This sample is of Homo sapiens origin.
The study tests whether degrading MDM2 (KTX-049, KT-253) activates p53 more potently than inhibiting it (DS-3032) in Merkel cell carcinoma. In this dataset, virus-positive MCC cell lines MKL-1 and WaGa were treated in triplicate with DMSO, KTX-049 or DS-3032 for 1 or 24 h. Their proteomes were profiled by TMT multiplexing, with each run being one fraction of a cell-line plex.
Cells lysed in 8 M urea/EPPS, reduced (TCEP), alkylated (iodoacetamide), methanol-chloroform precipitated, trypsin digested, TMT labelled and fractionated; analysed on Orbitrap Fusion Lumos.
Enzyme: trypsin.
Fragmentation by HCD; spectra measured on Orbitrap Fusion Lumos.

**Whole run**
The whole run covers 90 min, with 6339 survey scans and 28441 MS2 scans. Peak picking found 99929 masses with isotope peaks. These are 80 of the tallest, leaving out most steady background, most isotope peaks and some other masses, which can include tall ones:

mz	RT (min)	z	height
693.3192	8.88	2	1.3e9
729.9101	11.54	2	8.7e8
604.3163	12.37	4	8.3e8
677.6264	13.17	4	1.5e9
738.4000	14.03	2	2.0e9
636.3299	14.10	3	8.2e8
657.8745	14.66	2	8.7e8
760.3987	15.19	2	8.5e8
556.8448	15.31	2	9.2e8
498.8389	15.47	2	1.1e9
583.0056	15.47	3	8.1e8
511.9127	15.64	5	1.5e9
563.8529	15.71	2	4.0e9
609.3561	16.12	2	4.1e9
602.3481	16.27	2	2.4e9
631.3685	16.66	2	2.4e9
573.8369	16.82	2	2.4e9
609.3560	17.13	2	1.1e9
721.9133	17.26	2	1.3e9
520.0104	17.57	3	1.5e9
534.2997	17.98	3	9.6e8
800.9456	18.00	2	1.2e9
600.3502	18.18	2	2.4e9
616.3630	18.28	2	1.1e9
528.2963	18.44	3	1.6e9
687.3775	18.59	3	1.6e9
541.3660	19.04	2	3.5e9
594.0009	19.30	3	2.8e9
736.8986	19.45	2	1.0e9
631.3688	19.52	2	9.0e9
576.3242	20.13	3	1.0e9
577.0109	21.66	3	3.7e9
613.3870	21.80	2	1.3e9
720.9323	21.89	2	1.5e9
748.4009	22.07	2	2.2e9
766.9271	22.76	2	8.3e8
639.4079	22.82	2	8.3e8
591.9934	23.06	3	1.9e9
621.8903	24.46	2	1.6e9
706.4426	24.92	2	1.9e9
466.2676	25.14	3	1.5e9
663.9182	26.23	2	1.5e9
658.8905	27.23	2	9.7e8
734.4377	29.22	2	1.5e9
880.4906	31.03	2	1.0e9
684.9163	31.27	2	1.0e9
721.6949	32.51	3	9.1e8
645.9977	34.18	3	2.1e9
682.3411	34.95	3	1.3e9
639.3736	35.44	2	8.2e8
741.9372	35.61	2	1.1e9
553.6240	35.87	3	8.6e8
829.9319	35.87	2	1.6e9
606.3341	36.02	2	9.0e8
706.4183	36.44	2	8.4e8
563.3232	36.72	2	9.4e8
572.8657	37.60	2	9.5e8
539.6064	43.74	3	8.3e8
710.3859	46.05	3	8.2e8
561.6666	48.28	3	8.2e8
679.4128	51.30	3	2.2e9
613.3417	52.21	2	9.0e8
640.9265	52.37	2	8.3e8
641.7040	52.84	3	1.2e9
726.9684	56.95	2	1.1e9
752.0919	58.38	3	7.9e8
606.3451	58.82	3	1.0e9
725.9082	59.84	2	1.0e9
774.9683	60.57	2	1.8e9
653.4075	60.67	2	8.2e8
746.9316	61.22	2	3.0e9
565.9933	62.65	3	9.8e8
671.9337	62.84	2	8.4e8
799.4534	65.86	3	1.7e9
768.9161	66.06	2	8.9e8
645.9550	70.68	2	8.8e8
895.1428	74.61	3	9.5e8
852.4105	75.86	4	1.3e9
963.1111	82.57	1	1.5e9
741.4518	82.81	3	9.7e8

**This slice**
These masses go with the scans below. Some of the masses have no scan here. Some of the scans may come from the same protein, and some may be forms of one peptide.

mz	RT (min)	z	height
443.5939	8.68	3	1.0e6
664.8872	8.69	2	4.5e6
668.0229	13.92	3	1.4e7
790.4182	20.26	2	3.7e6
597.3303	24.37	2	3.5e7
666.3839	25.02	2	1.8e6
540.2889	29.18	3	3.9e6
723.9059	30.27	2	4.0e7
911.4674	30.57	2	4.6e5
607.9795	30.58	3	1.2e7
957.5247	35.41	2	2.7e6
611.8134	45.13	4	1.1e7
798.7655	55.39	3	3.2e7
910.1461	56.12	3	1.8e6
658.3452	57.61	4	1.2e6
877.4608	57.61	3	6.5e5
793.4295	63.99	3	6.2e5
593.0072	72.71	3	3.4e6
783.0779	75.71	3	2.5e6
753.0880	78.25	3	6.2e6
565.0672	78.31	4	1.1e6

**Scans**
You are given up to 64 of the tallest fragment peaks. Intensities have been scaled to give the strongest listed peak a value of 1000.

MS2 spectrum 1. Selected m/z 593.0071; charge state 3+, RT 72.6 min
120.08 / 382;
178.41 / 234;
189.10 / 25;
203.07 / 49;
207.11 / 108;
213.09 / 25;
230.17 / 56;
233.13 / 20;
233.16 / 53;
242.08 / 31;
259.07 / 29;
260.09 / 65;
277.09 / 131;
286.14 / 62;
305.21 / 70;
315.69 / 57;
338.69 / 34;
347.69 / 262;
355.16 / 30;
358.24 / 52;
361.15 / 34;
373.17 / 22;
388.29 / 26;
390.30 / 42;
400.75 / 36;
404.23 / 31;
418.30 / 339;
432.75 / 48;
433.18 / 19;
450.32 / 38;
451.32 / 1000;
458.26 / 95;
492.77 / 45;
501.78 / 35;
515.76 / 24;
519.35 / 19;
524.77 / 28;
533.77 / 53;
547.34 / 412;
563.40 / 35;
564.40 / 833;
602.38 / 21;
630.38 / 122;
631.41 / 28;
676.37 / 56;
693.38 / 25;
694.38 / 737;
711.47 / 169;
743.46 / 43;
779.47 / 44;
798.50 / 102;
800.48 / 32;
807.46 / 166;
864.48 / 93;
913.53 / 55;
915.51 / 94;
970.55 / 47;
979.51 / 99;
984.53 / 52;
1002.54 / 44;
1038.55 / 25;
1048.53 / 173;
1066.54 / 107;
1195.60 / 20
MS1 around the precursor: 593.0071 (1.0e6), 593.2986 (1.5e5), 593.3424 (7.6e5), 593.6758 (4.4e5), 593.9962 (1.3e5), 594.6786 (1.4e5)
Peaks accounted for: {"y1": 451.32, "y2": 564.40, "y3": 711.47, "y4": 798.50, "y5": 913.53, "y6": 970.55, "b1": 418.30, "b2": 547.34, "b3": 694.38, "b4": 807.46, "b5": 864.48, "b6": 979.51, "b7": 1066.54, "b3-64": 630.38, "b3-18": 676.37, "b4-64": 743.46, "b5-64": 800.48, "b6-64": 915.51, "b7-64": 1002.54, "b7-18": 1048.53, "b8-18": 1195.60, "a1": 390.30, "a2": 519.35, "a4": 779.47, "a7": 1038.55, "internal DS": 203.07, "internal GDS-18": 242.08, "internal EM[Oxidation]-18": 259.07, "internal GDS": 260.09, "internal EM[Oxidation]": 277.09, "internal LGD": 286.14, "internal LGDS": 373.17, "internal M[Oxidation]LGD": 433.18, "Imm-F": 120.08, "cleaved tag": 305.21}
Plausible peptides:
  [TMTpro]-LEM[Oxidation]LGDSFLK[TMTpro]	0.99
From: Endoribonuclease Dicer (DICER1, Q9UPY3)

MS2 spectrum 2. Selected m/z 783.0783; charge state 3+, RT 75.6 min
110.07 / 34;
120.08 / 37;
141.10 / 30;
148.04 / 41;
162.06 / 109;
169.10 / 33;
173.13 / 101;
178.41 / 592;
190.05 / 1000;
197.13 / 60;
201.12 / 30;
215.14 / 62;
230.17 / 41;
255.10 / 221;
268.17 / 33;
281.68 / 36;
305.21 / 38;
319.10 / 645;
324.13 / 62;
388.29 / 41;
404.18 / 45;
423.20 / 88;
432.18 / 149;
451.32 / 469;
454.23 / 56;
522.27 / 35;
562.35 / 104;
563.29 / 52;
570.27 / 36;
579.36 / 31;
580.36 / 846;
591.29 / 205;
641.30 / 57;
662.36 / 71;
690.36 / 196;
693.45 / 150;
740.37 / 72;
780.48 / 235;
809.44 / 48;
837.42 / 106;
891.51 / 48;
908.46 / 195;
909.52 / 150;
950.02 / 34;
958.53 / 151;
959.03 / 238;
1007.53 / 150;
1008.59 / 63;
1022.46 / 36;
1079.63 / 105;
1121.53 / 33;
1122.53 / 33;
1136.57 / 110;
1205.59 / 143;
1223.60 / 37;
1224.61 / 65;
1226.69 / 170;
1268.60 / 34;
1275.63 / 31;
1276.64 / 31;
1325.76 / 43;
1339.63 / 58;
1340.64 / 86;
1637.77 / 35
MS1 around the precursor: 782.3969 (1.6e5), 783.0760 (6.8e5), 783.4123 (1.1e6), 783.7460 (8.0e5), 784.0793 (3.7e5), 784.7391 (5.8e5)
Peaks accounted for: {"y1": 451.32, "y2": 580.36, "y3": 693.45, "y4": 780.48, "y5": 909.52, "y6": 1008.59, "y7": 1079.63, "y8": 1226.69, "y9": 1325.76, "y15(2+)": 958.53, "b1": 190.05, "b2": 319.10, "b3": 432.18, "b9": 1022.46, "b10": 1121.53, "b11": 1268.60, "b12": 1339.63, "y2-18": 562.35, "y2-18(2+)": 281.68, "y5-18": 891.51, "y15-17(2+)": 950.02, "b2-64": 255.10, "b12-64": 1275.63, "a1": 162.06, "a3": 404.18, "internal PA-28": 141.10, "internal PA": 169.10, "internal SI-28": 173.13, "internal SI": 201.12, "internal PAV": 268.17, "internal GEH": 324.13, "internal VGEH": 423.20, "internal PAVGE": 454.23, "internal PAVGEH": 591.29, "Imm-H": 110.07, "Imm-F": 120.08, "cleaved tag": 305.21, "y15(2+)+i": 959.03, "b10+i": 1122.53, "b12-64+i": 1276.64, "b12+i": 1340.64}
Plausible peptides:
  [Acetyl]-M[Oxidation]ELPAVGEHVFAVESIEK[TMTpro]	0.99
From: E3 SUMO-protein ligase CBX4 (CBX4, O00257)

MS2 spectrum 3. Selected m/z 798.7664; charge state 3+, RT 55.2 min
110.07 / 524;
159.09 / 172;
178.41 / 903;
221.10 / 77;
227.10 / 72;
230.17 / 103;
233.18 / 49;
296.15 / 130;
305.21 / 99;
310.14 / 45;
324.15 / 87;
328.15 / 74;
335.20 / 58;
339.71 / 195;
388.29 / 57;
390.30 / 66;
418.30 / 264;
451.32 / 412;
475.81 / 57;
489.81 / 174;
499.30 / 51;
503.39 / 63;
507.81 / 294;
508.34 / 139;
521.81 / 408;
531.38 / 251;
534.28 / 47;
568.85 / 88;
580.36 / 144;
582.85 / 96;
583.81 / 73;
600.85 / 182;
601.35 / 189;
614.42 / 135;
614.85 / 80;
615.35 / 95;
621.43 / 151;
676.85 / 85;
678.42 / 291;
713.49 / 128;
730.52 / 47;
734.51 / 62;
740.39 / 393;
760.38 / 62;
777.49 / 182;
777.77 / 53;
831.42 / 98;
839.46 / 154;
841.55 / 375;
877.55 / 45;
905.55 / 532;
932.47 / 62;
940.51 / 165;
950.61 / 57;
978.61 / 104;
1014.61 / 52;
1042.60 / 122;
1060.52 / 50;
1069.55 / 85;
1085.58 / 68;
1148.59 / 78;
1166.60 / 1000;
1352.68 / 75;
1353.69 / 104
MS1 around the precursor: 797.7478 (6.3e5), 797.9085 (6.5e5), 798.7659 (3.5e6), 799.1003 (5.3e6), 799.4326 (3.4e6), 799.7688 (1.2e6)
Peaks accounted for: {"y1": 451.32, "y2": 580.36, "y3": 740.39, "y4": 839.46, "y5": 940.51, "y6": 1069.55, "y7": 1166.60, "y7(2+)": 583.81, "y8": 1352.68, "y8(2+)": 676.85, "y12(2+)": 932.47, "b1": 418.30, "b2": 531.38, "b3": 678.42, "b4": 777.49, "b5": 905.55, "b6": 1042.60, "b6(2+)": 521.81, "b7(2+)": 614.85, "y7-18": 1148.59, "b3-64": 614.42, "b4-64": 713.49, "b5-64": 841.55, "b6-64": 978.61, "a1": 390.30, "a2": 503.39, "a5": 877.55, "a6": 1014.61, "internal PE": 227.10, "internal HW-28": 296.15, "internal PET-18": 310.14, "internal HW": 324.15, "internal PET": 328.15, "Imm-H": 110.07, "Imm-W": 159.09, "cleaved tag": 305.21, "b7(2+)+i": 615.35, "y8+i": 1353.69}
Plausible peptides:
  [TMTpro]-LIM[Oxidation]VQHWPETVC[Carbamidomethyl]EK[TMTpro]	0.99
From: Ribonuclease T2 (RNASET2, O00584)
Probable second peptide in the scan: [TMTpro]-DNPEATQQMNDLIIGK[TMTpro] [z=3] - y2 508.34, b2 534.28, y3 621.43, y4 734.51, b4 760.38, b5 831.42, b7 1060.52

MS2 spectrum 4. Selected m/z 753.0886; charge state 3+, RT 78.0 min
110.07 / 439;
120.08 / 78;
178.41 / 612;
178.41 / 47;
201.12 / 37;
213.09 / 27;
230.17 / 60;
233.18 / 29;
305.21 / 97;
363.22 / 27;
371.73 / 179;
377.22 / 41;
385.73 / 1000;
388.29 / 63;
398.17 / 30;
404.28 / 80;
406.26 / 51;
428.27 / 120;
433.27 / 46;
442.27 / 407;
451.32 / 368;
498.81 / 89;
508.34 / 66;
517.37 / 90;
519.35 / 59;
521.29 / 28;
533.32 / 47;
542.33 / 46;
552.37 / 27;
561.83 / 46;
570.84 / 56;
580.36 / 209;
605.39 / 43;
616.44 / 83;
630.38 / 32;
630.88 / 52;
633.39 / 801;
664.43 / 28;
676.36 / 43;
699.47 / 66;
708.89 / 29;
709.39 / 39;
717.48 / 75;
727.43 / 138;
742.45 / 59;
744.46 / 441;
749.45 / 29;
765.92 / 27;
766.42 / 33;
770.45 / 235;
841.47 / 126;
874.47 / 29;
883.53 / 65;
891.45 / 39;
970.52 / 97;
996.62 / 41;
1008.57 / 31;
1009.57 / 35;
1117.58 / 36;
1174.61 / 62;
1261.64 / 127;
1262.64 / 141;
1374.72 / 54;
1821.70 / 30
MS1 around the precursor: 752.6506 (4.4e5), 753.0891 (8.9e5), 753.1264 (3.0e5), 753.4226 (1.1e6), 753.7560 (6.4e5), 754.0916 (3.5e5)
Peaks accounted for: {"y1": 451.32, "y2": 580.36, "y3": 727.43, "y4": 841.47, "y5": 970.52, "y6": 1117.58, "y7": 1174.61, "y8": 1261.64, "y9": 1374.72, "b1": 406.26, "b2": 519.35, "b3": 633.39, "b4": 770.45, "b4(2+)": 385.73, "b5": 883.53, "b5(2+)": 442.27, "b6": 996.62, "b6(2+)": 498.81, "b7(2+)": 542.33, "b8(2+)": 570.84, "b10(2+)": 708.89, "b11(2+)": 765.92, "b4-17(2+)": 377.22, "b7-18(2+)": 533.32, "b8-18(2+)": 561.83, "a3": 605.39, "a4": 742.45, "internal IS": 201.12, "Imm-H": 110.07, "Imm-F": 120.08, "cleaved tag": 305.21, "b10(2+)+i": 709.39, "b11(2+)+i": 766.42, "y8+i": 1262.64}
Plausible peptides:
  [TMTpro]-TLNHLISGFENFEK[TMTpro]	0.99
From: Endoribonuclease Dicer (DICER1, Q9UPY3)

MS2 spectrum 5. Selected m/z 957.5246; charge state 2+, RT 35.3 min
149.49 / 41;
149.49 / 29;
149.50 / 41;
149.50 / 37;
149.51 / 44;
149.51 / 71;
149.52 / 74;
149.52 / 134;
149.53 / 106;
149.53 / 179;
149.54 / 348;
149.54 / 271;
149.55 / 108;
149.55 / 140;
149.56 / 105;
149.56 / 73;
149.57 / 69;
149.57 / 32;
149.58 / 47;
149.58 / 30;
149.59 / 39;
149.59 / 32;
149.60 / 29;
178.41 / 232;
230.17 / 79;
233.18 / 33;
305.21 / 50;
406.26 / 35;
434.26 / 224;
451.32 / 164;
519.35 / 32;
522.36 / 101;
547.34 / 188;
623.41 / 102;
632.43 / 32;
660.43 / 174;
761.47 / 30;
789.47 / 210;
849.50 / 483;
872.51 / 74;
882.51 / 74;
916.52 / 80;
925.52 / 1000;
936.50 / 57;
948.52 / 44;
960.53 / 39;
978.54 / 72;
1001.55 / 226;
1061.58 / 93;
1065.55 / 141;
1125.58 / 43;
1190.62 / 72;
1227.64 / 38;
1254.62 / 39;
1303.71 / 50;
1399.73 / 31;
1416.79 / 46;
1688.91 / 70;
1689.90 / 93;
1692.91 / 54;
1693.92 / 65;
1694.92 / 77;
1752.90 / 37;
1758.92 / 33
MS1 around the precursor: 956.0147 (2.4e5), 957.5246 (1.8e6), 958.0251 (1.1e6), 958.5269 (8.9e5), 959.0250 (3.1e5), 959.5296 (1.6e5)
Peaks accounted for: {"y1": 451.32, "y2": 522.36, "y3": 623.41, "y5": 849.50, "y6": 978.54, "y7": 1125.58, "y8": 1254.62, "b1": 434.26, "b2": 547.34, "b3": 660.43, "b4": 789.47, "b5": 936.50, "b6": 1065.55, "y6-18": 960.53, "y7-64": 1061.58, "y8-64": 1190.62, "y9-64": 1303.71, "y10-64": 1416.79, "b5-64": 872.51, "b6-64": 1001.55, "b8-64": 1227.64, "b10-64": 1399.73, "a1": 406.26, "a2": 519.35, "a3": 632.43, "a4": 761.47, "precursor-64(2+)": 925.52, "precursor-18(2+)": 948.52, "cleaved tag": 305.21}
Plausible peptides:
  [TMTpro]-ELLEM[Oxidation]EPETAK[TMTpro]	0.99
From: Endoribonuclease Dicer (DICER1, Q9UPY3)

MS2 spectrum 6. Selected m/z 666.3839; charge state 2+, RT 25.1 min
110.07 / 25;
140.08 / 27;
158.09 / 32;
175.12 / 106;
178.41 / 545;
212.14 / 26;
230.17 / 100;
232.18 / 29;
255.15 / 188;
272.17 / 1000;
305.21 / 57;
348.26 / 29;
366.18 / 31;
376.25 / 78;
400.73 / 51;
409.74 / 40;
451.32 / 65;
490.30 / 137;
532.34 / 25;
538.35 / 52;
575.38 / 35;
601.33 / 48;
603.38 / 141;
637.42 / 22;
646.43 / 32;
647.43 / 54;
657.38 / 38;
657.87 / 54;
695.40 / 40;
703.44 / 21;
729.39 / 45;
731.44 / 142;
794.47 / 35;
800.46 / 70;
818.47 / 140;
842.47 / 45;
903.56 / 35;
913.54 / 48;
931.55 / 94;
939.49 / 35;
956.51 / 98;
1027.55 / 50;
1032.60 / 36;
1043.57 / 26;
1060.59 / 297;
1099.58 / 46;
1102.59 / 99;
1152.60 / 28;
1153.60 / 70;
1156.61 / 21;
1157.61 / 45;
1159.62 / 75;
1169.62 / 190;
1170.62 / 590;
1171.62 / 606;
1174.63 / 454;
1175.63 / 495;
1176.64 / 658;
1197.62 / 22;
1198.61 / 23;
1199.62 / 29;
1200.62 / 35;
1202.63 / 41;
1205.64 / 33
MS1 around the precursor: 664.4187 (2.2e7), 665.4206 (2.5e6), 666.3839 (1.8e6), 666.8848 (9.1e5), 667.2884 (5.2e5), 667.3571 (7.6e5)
Peaks accounted for: {"y1": 175.12, "y2": 272.17, "y5": 601.33, "y6": 729.39, "y7": 842.47, "y8": 956.51, "b1": 376.25, "b2": 490.30, "b3": 603.38, "b4": 731.44, "b5": 818.47, "b6": 931.55, "b7": 1060.59, "y1-17": 158.09, "y2-17": 255.15, "y8-17": 939.49, "b5-18": 800.46, "b6-18": 913.54, "b7-17": 1043.57, "a1": 348.26, "a3": 575.38, "a4": 703.44, "a6": 903.56, "a7": 1032.60, "precursor-18(2+)": 657.38, "precursor-17(2+)": 657.87, "cleaved tag": 305.21}
Plausible peptides:
  [TMTpro]-ANIQSLEPR	0.99
From: NHS-like protein 1 (NHSL1, Q5SYE7)

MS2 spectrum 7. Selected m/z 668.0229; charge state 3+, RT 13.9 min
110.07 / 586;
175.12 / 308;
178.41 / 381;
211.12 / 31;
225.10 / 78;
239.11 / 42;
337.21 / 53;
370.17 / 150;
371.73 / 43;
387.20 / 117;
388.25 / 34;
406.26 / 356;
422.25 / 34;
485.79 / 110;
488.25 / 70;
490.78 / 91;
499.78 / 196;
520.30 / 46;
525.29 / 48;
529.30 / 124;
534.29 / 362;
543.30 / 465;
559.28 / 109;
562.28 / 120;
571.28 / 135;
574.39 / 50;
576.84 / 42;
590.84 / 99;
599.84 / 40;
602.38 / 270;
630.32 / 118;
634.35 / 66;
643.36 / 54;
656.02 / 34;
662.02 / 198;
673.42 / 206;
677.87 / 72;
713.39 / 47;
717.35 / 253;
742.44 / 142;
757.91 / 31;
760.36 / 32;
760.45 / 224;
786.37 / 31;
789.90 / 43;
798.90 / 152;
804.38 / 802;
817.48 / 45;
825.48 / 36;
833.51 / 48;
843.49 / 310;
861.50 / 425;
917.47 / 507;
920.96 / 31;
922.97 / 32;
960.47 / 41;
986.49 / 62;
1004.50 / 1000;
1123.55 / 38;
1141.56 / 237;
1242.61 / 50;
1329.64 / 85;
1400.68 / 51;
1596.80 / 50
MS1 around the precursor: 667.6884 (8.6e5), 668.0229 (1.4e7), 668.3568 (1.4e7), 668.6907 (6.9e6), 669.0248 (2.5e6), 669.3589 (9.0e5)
Peaks accounted for: {"y1": 175.12, "y3": 387.20, "y4": 488.25, "y5": 559.28, "y6": 630.32, "y7": 717.35, "y8": 804.38, "y9": 917.47, "y10": 1004.50, "y11": 1141.56, "y11(2+)": 571.28, "y12": 1242.61, "y13": 1329.64, "y14": 1400.68, "y16": 1596.80, "y16(2+)": 798.90, "b1": 406.26, "b3": 602.38, "b4": 673.42, "b5": 760.45, "b6": 861.50, "b7(2+)": 499.78, "b8(2+)": 543.30, "b9(2+)": 599.84, "b10(2+)": 643.36, "b13(2+)": 757.91, "y3-17": 370.17, "y8-18": 786.37, "y10-18": 986.49, "y11-18": 1123.55, "y11-18(2+)": 562.28, "y16-18(2+)": 789.90, "b5-18": 742.44, "b6-18": 843.49, "b7-18(2+)": 490.78, "b8-18(2+)": 534.29, "b9-18(2+)": 590.84, "b10-18(2+)": 634.35, "b11-18(2+)": 677.87, "b12-18(2+)": 713.39, "a3": 574.39, "a6": 833.51, "precursor-18(3+)": 662.02, "internal TH-28": 211.12, "internal HS": 225.10, "internal TH": 239.11, "Imm-H": 110.07}
Plausible peptides:
  [TMTpro]-TPVASTHSISSAATPDR	0.99
From: MAP/microtubule affinity-regulating kinase 3 (MARK3, P27448)

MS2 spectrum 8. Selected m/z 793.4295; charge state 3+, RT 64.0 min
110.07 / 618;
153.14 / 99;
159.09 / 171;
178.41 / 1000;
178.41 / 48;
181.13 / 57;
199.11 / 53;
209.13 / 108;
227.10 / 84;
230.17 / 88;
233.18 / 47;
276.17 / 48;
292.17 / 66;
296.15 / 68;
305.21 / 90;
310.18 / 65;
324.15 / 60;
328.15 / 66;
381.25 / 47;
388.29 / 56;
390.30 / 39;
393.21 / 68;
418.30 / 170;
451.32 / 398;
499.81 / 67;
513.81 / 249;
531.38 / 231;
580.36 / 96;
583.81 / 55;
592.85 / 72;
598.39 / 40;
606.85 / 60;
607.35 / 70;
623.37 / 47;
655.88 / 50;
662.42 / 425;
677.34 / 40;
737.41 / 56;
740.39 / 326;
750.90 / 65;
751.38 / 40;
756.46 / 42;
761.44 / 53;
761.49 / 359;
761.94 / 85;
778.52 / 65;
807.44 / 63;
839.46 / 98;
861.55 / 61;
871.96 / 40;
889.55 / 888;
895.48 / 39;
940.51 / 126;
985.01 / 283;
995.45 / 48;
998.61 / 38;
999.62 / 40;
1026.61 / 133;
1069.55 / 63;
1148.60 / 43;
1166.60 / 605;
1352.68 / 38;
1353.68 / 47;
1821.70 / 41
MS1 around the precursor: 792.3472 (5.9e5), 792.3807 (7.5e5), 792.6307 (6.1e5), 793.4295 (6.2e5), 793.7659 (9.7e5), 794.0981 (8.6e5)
Against scan 3, this peptide measures about 16.01 Da lighter. Recurring here: that scan's y2, y3, y4, y5, y6, y7, y7(2+) and y8. Moved by the same mass, divided by the ion's charge: that scan's b3 to 662.42, b4 to 761.49, b5 to 889.55, b6 to 1026.61, b6(2+) to 513.81.
Peaks accounted for: {"y1": 451.32, "y2": 580.36, "y3": 740.39, "y4": 839.46, "y5": 940.51, "y6": 1069.55, "y7": 1166.60, "y7(2+)": 583.81, "y8": 1352.68, "b1": 418.30, "b2": 531.38, "b3": 662.42, "b4": 761.49, "b5": 889.55, "b6": 1026.61, "b6(2+)": 513.81, "b7(2+)": 606.85, "y7-18": 1148.60, "a1": 390.30, "a5": 861.55, "a6": 998.61, "internal PE-28": 199.11, "internal PE": 227.10, "internal HW-28": 296.15, "internal HW": 324.15, "internal PET": 328.15, "Imm-H": 110.07, "Imm-W": 159.09, "cleaved tag": 305.21, "b7(2+)+i": 607.35, "a6+i": 999.62, "y8+i": 1353.68}
Plausible peptides:
  [TMTpro]-LIMVQHWPETVC[Carbamidomethyl]EK[TMTpro]	0.90
From: Ribonuclease T2 (RNASET2, O00584)

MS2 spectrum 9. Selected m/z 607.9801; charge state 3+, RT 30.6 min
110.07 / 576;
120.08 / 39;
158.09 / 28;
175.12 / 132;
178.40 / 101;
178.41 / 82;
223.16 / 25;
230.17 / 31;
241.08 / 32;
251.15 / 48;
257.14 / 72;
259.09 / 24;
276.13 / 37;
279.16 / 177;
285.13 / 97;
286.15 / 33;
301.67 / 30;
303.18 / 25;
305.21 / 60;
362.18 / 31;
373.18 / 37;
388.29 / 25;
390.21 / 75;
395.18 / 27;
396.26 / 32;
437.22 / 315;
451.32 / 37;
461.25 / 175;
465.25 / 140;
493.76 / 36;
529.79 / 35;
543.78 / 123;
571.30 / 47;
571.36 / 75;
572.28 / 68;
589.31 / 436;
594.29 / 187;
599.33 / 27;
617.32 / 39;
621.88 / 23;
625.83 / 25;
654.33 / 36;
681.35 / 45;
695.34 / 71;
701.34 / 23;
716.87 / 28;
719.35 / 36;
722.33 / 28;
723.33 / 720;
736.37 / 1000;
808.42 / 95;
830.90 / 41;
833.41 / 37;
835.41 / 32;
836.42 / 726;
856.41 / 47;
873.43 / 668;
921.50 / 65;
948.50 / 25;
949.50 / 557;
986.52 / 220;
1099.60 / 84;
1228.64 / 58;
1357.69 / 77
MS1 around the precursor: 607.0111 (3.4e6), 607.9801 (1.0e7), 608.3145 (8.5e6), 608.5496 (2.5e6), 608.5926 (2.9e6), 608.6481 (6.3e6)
Peaks accounted for: {"y1": 175.12, "y2": 303.18, "y3": 390.21, "y4": 461.25, "y5": 589.31, "y6": 736.37, "y7": 873.43, "y7(2+)": 437.22, "y8": 986.52, "y8(2+)": 493.76, "y9": 1099.60, "y10": 1228.64, "y11": 1357.69, "b1": 465.25, "b2": 594.29, "b3": 723.33, "b4": 836.42, "b5": 949.50, "b6(2+)": 543.78, "b7(2+)": 617.32, "b8(2+)": 681.35, "b9(2+)": 716.87, "y1-17": 158.09, "y2-17": 286.15, "y3-17": 373.18, "y5-18": 571.30, "y5-17": 572.28, "y6-17": 719.35, "y7-17": 856.41, "a3": 695.34, "a4": 808.42, "a5": 921.50, "internal LH-28": 223.16, "internal EE-18": 241.08, "internal LH": 251.15, "internal HF-28": 257.14, "internal EE": 259.09, "internal FQ": 276.13, "internal HF": 285.13, "Imm-H": 110.07, "Imm-F": 120.08, "cleaved tag": 305.21}
Plausible peptides:
  [TMTpro]-C[Carbamidomethyl]EELLHFQASQR	0.99
From: NF-kappa-B essential modulator (IKBKG, Q9Y6K9)

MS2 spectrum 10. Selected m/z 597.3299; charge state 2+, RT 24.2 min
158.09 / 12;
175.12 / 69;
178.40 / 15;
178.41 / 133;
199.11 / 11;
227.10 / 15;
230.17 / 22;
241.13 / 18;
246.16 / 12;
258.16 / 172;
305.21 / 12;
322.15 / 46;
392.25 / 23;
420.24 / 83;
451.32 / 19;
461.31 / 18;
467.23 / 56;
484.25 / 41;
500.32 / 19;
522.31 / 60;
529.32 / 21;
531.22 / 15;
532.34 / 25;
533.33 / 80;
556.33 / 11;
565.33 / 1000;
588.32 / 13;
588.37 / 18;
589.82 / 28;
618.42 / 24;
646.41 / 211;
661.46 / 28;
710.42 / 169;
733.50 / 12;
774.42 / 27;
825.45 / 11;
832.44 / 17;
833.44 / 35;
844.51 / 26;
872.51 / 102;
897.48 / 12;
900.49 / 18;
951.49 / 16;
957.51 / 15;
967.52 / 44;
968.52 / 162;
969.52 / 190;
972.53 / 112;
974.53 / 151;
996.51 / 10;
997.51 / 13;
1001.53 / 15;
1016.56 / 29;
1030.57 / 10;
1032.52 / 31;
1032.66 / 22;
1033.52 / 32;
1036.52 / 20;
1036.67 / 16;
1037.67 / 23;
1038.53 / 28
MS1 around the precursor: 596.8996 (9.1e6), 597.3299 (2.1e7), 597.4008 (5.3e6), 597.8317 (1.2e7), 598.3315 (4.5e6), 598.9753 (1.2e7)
Peaks accounted for: {"y1": 175.12, "y2": 322.15, "y6": 774.42, "b1": 420.24, "b2": 533.33, "b3": 646.41, "b5": 872.51, "y1-17": 158.09, "y2-64": 258.16, "y4-64": 484.25, "y4-17": 531.22, "y6-64": 710.42, "b6-18": 1001.53, "a1": 392.25, "a3": 618.42, "a5": 844.51, "precursor-64(2+)": 565.33, "precursor-18(2+)": 588.32, "cleaved tag": 305.21}
Plausible peptides:
  [TMTpro]-DLLPEM[Oxidation]R	0.98
From: Ribonuclease T2 (RNASET2, O00584)

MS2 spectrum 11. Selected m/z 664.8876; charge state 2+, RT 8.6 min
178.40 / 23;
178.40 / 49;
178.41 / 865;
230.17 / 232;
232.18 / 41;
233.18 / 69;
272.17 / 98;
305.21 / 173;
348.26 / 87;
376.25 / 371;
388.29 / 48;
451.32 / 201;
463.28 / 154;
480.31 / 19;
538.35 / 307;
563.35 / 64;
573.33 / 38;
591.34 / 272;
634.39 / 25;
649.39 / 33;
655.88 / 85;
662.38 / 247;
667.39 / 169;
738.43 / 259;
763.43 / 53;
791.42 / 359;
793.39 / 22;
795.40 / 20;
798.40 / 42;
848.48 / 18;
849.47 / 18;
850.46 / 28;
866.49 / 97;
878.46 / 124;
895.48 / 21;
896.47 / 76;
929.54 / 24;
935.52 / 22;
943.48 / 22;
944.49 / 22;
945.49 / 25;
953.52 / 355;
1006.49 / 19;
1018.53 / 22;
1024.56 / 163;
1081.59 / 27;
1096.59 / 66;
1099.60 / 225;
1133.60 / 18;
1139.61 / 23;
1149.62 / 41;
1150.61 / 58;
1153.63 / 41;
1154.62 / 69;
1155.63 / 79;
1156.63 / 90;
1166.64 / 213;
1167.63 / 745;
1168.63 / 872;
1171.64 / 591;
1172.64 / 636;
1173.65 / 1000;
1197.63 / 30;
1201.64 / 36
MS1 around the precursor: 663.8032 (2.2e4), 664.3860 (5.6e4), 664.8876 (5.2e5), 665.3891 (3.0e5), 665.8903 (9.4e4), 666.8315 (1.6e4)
Peaks accounted for: {"y1": 451.32, "y2": 538.35, "y3": 667.39, "y4": 738.43, "y5": 866.49, "y6": 953.52, "b1": 376.25, "b2": 463.28, "b3": 591.34, "b4": 662.38, "b5": 791.42, "b6": 878.46, "y3-18": 649.39, "y5-18": 848.48, "y5-17": 849.47, "y6-18": 935.52, "b3-18": 573.33, "a1": 348.26, "a3": 563.35, "a4": 634.39, "a5": 763.43, "a6": 850.46, "precursor-18(2+)": 655.88, "cleaved tag": 305.21}
Plausible peptides:
  [TMTpro]-ASQAESK[TMTpro]	0.99
From: 14-3-3 protein zeta/delta (YWHAZ, P63104)

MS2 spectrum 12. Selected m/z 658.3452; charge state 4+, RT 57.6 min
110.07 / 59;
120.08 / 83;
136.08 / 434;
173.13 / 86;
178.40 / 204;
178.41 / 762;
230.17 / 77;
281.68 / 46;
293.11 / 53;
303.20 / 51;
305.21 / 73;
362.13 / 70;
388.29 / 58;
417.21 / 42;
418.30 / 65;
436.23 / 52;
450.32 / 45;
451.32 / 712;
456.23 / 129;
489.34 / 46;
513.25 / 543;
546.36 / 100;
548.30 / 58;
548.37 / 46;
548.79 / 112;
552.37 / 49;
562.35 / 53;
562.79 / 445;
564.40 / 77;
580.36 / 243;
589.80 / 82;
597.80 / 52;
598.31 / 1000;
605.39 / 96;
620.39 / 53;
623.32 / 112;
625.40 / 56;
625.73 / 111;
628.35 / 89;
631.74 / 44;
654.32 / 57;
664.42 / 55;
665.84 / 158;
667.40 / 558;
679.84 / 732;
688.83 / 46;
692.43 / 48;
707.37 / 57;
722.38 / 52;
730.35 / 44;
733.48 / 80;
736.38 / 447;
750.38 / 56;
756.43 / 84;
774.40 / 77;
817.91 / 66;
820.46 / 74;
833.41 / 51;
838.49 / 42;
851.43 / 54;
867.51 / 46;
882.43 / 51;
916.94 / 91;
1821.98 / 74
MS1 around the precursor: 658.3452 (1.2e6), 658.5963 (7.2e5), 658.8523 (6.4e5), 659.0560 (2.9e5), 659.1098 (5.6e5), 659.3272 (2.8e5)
Peaks accounted for: {"y1": 451.32, "y2": 580.36, "y3": 667.40, "y5": 867.51, "b2": 548.30, "b4": 774.40, "b5(2+)": 456.23, "b6(2+)": 513.25, "b7(2+)": 562.79, "b8(2+)": 598.31, "b9(2+)": 679.84, "b10(2+)": 736.38, "b11(2+)": 817.91, "b12(2+)": 882.43, "y2-18": 562.35, "y2-18(2+)": 281.68, "b8-17(2+)": 589.80, "b13-18(2+)": 916.94, "internal YE": 293.11, "Imm-H": 110.07, "Imm-Y": 136.08, "cleaved tag": 305.21}
Plausible peptides:
  [TMTpro]-NEPEHNVAYLYESLSEK[TMTpro]	0.99
From: E3 ubiquitin-protein ligase CHFR (CHFR, Q96EP1)

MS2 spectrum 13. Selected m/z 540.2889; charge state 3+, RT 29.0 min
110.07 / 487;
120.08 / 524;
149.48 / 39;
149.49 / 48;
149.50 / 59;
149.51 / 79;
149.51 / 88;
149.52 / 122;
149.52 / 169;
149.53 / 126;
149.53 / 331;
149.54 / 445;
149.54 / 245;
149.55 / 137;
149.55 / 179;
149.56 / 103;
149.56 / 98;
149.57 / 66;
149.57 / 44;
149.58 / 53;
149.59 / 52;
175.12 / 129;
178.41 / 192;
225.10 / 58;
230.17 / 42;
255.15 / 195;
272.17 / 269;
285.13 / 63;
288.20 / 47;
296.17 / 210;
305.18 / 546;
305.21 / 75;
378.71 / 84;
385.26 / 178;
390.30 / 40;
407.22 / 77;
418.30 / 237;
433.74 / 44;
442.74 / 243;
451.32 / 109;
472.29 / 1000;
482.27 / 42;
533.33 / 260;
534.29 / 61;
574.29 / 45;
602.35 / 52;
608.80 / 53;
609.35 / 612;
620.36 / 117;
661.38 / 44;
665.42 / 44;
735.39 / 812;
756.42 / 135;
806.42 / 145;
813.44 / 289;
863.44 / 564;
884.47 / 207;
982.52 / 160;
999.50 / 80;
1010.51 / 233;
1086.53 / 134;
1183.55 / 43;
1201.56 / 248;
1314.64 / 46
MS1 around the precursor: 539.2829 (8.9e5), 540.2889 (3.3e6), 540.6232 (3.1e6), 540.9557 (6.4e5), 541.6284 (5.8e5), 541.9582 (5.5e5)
Peaks accounted for: {"y1": 175.12, "y2": 272.17, "y3": 385.26, "y4": 472.29, "y5": 609.35, "y5(2+)": 305.18, "y6": 756.42, "y6(2+)": 378.71, "y7": 813.44, "y7(2+)": 407.22, "y8": 884.47, "y8(2+)": 442.74, "y9": 999.50, "y10": 1086.53, "y11": 1201.56, "b1": 418.30, "b2": 533.33, "b3": 620.36, "b4": 735.39, "b5": 806.42, "b6": 863.44, "b7": 1010.51, "b8(2+)": 574.29, "y2-17": 255.15, "y5-18(2+)": 296.17, "y8-18(2+)": 433.74, "y11-18": 1183.55, "b3-18": 602.35, "b9-18(2+)": 608.80, "a1": 390.30, "a7": 982.52, "precursor-18(3+)": 534.29, "internal HS": 225.10, "internal FH": 285.13, "Imm-H": 110.07, "Imm-F": 120.08, "cleaved tag": 305.21}
Plausible peptides:
  [TMTpro]-LDSDAGFHSLPR	0.99
From: NHS-like protein 1 (NHSL1, Q5SYE7)

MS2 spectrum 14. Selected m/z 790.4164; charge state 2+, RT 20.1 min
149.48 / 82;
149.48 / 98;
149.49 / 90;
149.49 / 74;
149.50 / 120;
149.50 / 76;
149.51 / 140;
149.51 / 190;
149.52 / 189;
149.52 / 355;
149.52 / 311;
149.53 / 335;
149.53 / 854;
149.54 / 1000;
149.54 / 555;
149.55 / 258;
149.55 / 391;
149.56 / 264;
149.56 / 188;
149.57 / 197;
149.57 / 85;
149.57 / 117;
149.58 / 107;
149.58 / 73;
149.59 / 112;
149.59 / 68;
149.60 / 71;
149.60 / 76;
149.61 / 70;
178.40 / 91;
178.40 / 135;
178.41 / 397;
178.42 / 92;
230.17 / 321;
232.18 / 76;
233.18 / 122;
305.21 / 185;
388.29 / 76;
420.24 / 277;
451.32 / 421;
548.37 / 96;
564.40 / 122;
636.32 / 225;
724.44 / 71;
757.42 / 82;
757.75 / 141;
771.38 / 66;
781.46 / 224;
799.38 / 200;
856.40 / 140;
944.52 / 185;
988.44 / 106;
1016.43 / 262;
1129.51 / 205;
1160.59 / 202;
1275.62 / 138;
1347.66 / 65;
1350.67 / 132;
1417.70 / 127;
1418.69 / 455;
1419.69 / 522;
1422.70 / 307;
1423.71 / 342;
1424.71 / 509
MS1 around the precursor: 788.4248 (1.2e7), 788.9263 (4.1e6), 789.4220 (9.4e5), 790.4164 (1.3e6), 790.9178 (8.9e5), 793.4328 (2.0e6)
Peaks accounted for: {"y1": 451.32, "y2": 564.40, "y3": 724.44, "y4": 781.46, "y5": 944.52, "y7": 1160.59, "b1": 420.24, "b3": 636.32, "b4": 799.38, "b5": 856.40, "b6": 1016.43, "b7": 1129.51, "a4": 771.38, "a6": 988.44, "cleaved tag": 305.21}
Plausible peptides:
  [TMTpro]-DSEYGC[Carbamidomethyl]LK[TMTpro]	0.99
From: Endoribonuclease Dicer (DICER1, Q9UPY3)

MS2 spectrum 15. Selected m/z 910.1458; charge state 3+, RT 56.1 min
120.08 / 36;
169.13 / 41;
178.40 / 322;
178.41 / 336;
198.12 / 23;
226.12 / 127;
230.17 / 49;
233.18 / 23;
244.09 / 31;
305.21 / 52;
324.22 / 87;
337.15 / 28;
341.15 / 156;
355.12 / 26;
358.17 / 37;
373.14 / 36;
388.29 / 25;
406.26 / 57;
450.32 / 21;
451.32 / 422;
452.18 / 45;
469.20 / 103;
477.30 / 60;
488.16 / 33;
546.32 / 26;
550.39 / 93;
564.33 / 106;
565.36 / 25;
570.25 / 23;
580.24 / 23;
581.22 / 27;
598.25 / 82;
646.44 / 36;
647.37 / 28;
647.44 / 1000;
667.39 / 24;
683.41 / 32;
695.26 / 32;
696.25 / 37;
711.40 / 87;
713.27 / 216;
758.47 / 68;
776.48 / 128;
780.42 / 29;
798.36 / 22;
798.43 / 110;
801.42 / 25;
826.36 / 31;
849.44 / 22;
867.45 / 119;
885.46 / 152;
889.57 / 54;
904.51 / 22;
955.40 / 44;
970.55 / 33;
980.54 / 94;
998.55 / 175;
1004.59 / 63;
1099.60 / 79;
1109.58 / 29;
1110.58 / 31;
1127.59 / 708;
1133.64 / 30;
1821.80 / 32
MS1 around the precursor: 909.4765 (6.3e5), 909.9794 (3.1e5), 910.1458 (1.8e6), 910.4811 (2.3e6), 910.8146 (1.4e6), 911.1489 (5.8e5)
Peaks accounted for: {"y1": 451.32, "y2": 550.39, "y3": 647.44, "y3(2+)": 324.22, "y4": 776.48, "y5": 889.57, "y6": 1004.59, "y7": 1133.64, "y11(2+)": 801.42, "b1": 406.26, "b2": 477.30, "b3": 564.33, "b4": 711.40, "b5": 798.43, "b6": 885.46, "b7": 998.55, "b8": 1127.59, "y4-18": 758.47, "b3-18": 546.32, "b5-18": 780.42, "b6-18": 867.45, "b7-18": 980.54, "b8-18": 1109.58, "a4": 683.41, "a7": 970.55, "a8": 1099.60, "internal PQ-28": 198.12, "internal PQ": 226.12, "internal QD": 244.09, "internal PQD": 341.15, "internal DQE-18": 355.12, "internal DQE": 373.14, "internal PQDQ": 469.20, "internal DQED": 488.16, "internal PQDQE": 598.25, "internal PQDQED": 713.27, "Imm-F": 120.08, "cleaved tag": 305.21, "b8-18+i": 1110.58}
Plausible peptides:
  [TMTpro]-TASFSSLEPQDQEDLEPVK[TMTpro]	0.99
From: E3 ubiquitin-protein ligase CHFR (CHFR, Q96EP1)

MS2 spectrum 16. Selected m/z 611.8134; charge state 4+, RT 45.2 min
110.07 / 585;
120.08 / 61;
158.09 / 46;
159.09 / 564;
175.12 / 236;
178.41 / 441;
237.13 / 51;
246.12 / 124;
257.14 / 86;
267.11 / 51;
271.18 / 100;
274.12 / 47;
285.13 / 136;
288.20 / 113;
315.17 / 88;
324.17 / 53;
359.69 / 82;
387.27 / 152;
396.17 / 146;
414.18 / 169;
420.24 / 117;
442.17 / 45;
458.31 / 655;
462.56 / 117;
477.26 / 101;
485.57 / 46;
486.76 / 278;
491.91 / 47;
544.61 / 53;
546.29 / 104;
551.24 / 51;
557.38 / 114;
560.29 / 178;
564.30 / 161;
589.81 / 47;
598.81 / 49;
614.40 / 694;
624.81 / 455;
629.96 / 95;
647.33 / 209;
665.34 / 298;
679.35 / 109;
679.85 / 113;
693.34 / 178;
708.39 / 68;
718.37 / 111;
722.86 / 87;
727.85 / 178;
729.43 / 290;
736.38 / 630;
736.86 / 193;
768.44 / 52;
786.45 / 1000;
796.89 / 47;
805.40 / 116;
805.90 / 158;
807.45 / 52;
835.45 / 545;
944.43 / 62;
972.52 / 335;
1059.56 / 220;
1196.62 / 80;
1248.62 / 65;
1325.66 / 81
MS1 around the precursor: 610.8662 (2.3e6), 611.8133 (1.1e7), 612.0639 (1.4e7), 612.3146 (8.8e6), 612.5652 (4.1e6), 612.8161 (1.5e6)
Peaks accounted for: {"y1": 175.12, "y2": 288.20, "y3": 387.27, "y4": 458.31, "y5": 557.38, "y6": 614.40, "y7": 729.43, "y8": 786.45, "y10": 1059.56, "y11": 1196.62, "y11(2+)": 598.81, "y12": 1325.66, "y14(2+)": 805.40, "b1": 420.24, "b2": 477.26, "b3": 564.30, "b4": 665.34, "b5": 736.38, "b6": 835.45, "b7(2+)": 486.76, "b8(2+)": 560.29, "b9": 1248.62, "b9(2+)": 624.81, "b10(2+)": 693.34, "b10(3+)": 462.56, "b11(2+)": 736.86, "b15(2+)": 944.43, "b15(3+)": 629.96, "y1-17": 158.09, "y2-17": 271.18, "y8-18": 768.44, "y11-18(2+)": 589.81, "b3-18": 546.29, "b4-18": 647.33, "b5-18": 718.37, "b11-18(2+)": 727.85, "a5": 708.39, "a6": 807.45, "internal VH": 237.13, "internal SW-28": 246.12, "internal HF-28": 257.14, "internal EH": 267.11, "internal SW": 274.12, "internal HF": 285.13, "internal HFE-18": 396.17, "internal HFE": 414.18, "internal HFEH": 551.24, "Imm-H": 110.07, "Imm-F": 120.08, "Imm-W": 159.09, "y14(2+)+i": 805.90}
Plausible peptides:
  [TMTpro]-DGSTAVHFEHSWGDGVAVLR	0.99
From: Carnitine O-palmitoyltransferase 2, mitochondrial (CPT2, P23786)

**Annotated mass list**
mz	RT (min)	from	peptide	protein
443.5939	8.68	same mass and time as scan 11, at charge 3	[TMTpro]-ASQAESK[TMTpro]	YWHAZ
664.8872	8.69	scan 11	[TMTpro]-ASQAESK[TMTpro]	YWHAZ
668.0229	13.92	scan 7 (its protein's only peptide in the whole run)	[TMTpro]-TPVASTHSISSAATPDR	MARK3 (rests on one peptide)
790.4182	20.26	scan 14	[TMTpro]-DSEYGC[Carbamidomethyl]LK[TMTpro]	DICER1
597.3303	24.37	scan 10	[TMTpro]-DLLPEM[Oxidation]R	RNASET2
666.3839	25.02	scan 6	[TMTpro]-ANIQSLEPR	NHSL1
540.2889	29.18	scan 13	[TMTpro]-LDSDAGFHSLPR	NHSL1
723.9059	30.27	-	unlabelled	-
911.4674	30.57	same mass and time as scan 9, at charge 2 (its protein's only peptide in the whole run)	[TMTpro]-C[Carbamidomethyl]EELLHFQASQR	IKBKG (rests on one peptide)
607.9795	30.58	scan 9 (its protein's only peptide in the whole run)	[TMTpro]-C[Carbamidomethyl]EELLHFQASQR	IKBKG (rests on one peptide)
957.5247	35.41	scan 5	[TMTpro]-ELLEM[Oxidation]EPETAK[TMTpro]	DICER1
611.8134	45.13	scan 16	[TMTpro]-DGSTAVHFEHSWGDGVAVLR	CPT2
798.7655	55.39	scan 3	[TMTpro]-LIM[Oxidation]VQHWPETVC[Carbamidomethyl]EK[TMTpro]	RNASET2
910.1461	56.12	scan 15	[TMTpro]-TASFSSLEPQDQEDLEPVK[TMTpro]	CHFR
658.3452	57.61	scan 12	[TMTpro]-NEPEHNVAYLYESLSEK[TMTpro]	CHFR
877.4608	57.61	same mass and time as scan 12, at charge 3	[TMTpro]-NEPEHNVAYLYESLSEK[TMTpro]	CHFR
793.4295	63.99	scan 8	[TMTpro]-LIMVQHWPETVC[Carbamidomethyl]EK[TMTpro]	RNASET2
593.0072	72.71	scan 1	[TMTpro]-LEM[Oxidation]LGDSFLK[TMTpro]	DICER1
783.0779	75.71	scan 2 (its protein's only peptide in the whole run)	[Acetyl]-M[Oxidation]ELPAVGEHVFAVESIEK[TMTpro]	CBX4 (rests on one peptide)
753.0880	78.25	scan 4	[TMTpro]-TLNHLISGFENFEK[TMTpro]	DICER1
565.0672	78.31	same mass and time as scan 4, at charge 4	[TMTpro]-TLNHLISGFENFEK[TMTpro]	DICER1

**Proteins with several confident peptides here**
- Scans 1, 4, 5 and 14: 4 peptides of Endoribonuclease Dicer (DICER1, Q9UPY3). These scans cover residues 1315-1324, 1636-1643, 1658-1671 and 1856-1866 of its 1922 residues.
- Scans 3, 8 and 10: 2 peptides of Ribonuclease T2 (RNASET2, O00584). These scans cover residues 37-50 and 88-94 of its 256 residues.
- Scans 6 and 13: 2 peptides of NHS-like protein 1 (NHSL1, Q5SYE7). These scans cover residues 320-331 and 336-344 of its 1610 residues.
- Scans 12 and 15: 2 peptides of E3 ubiquitin-protein ligase CHFR (CHFR, Q96EP1). These scans cover residues 110-126 and 239-257 of its 664 residues.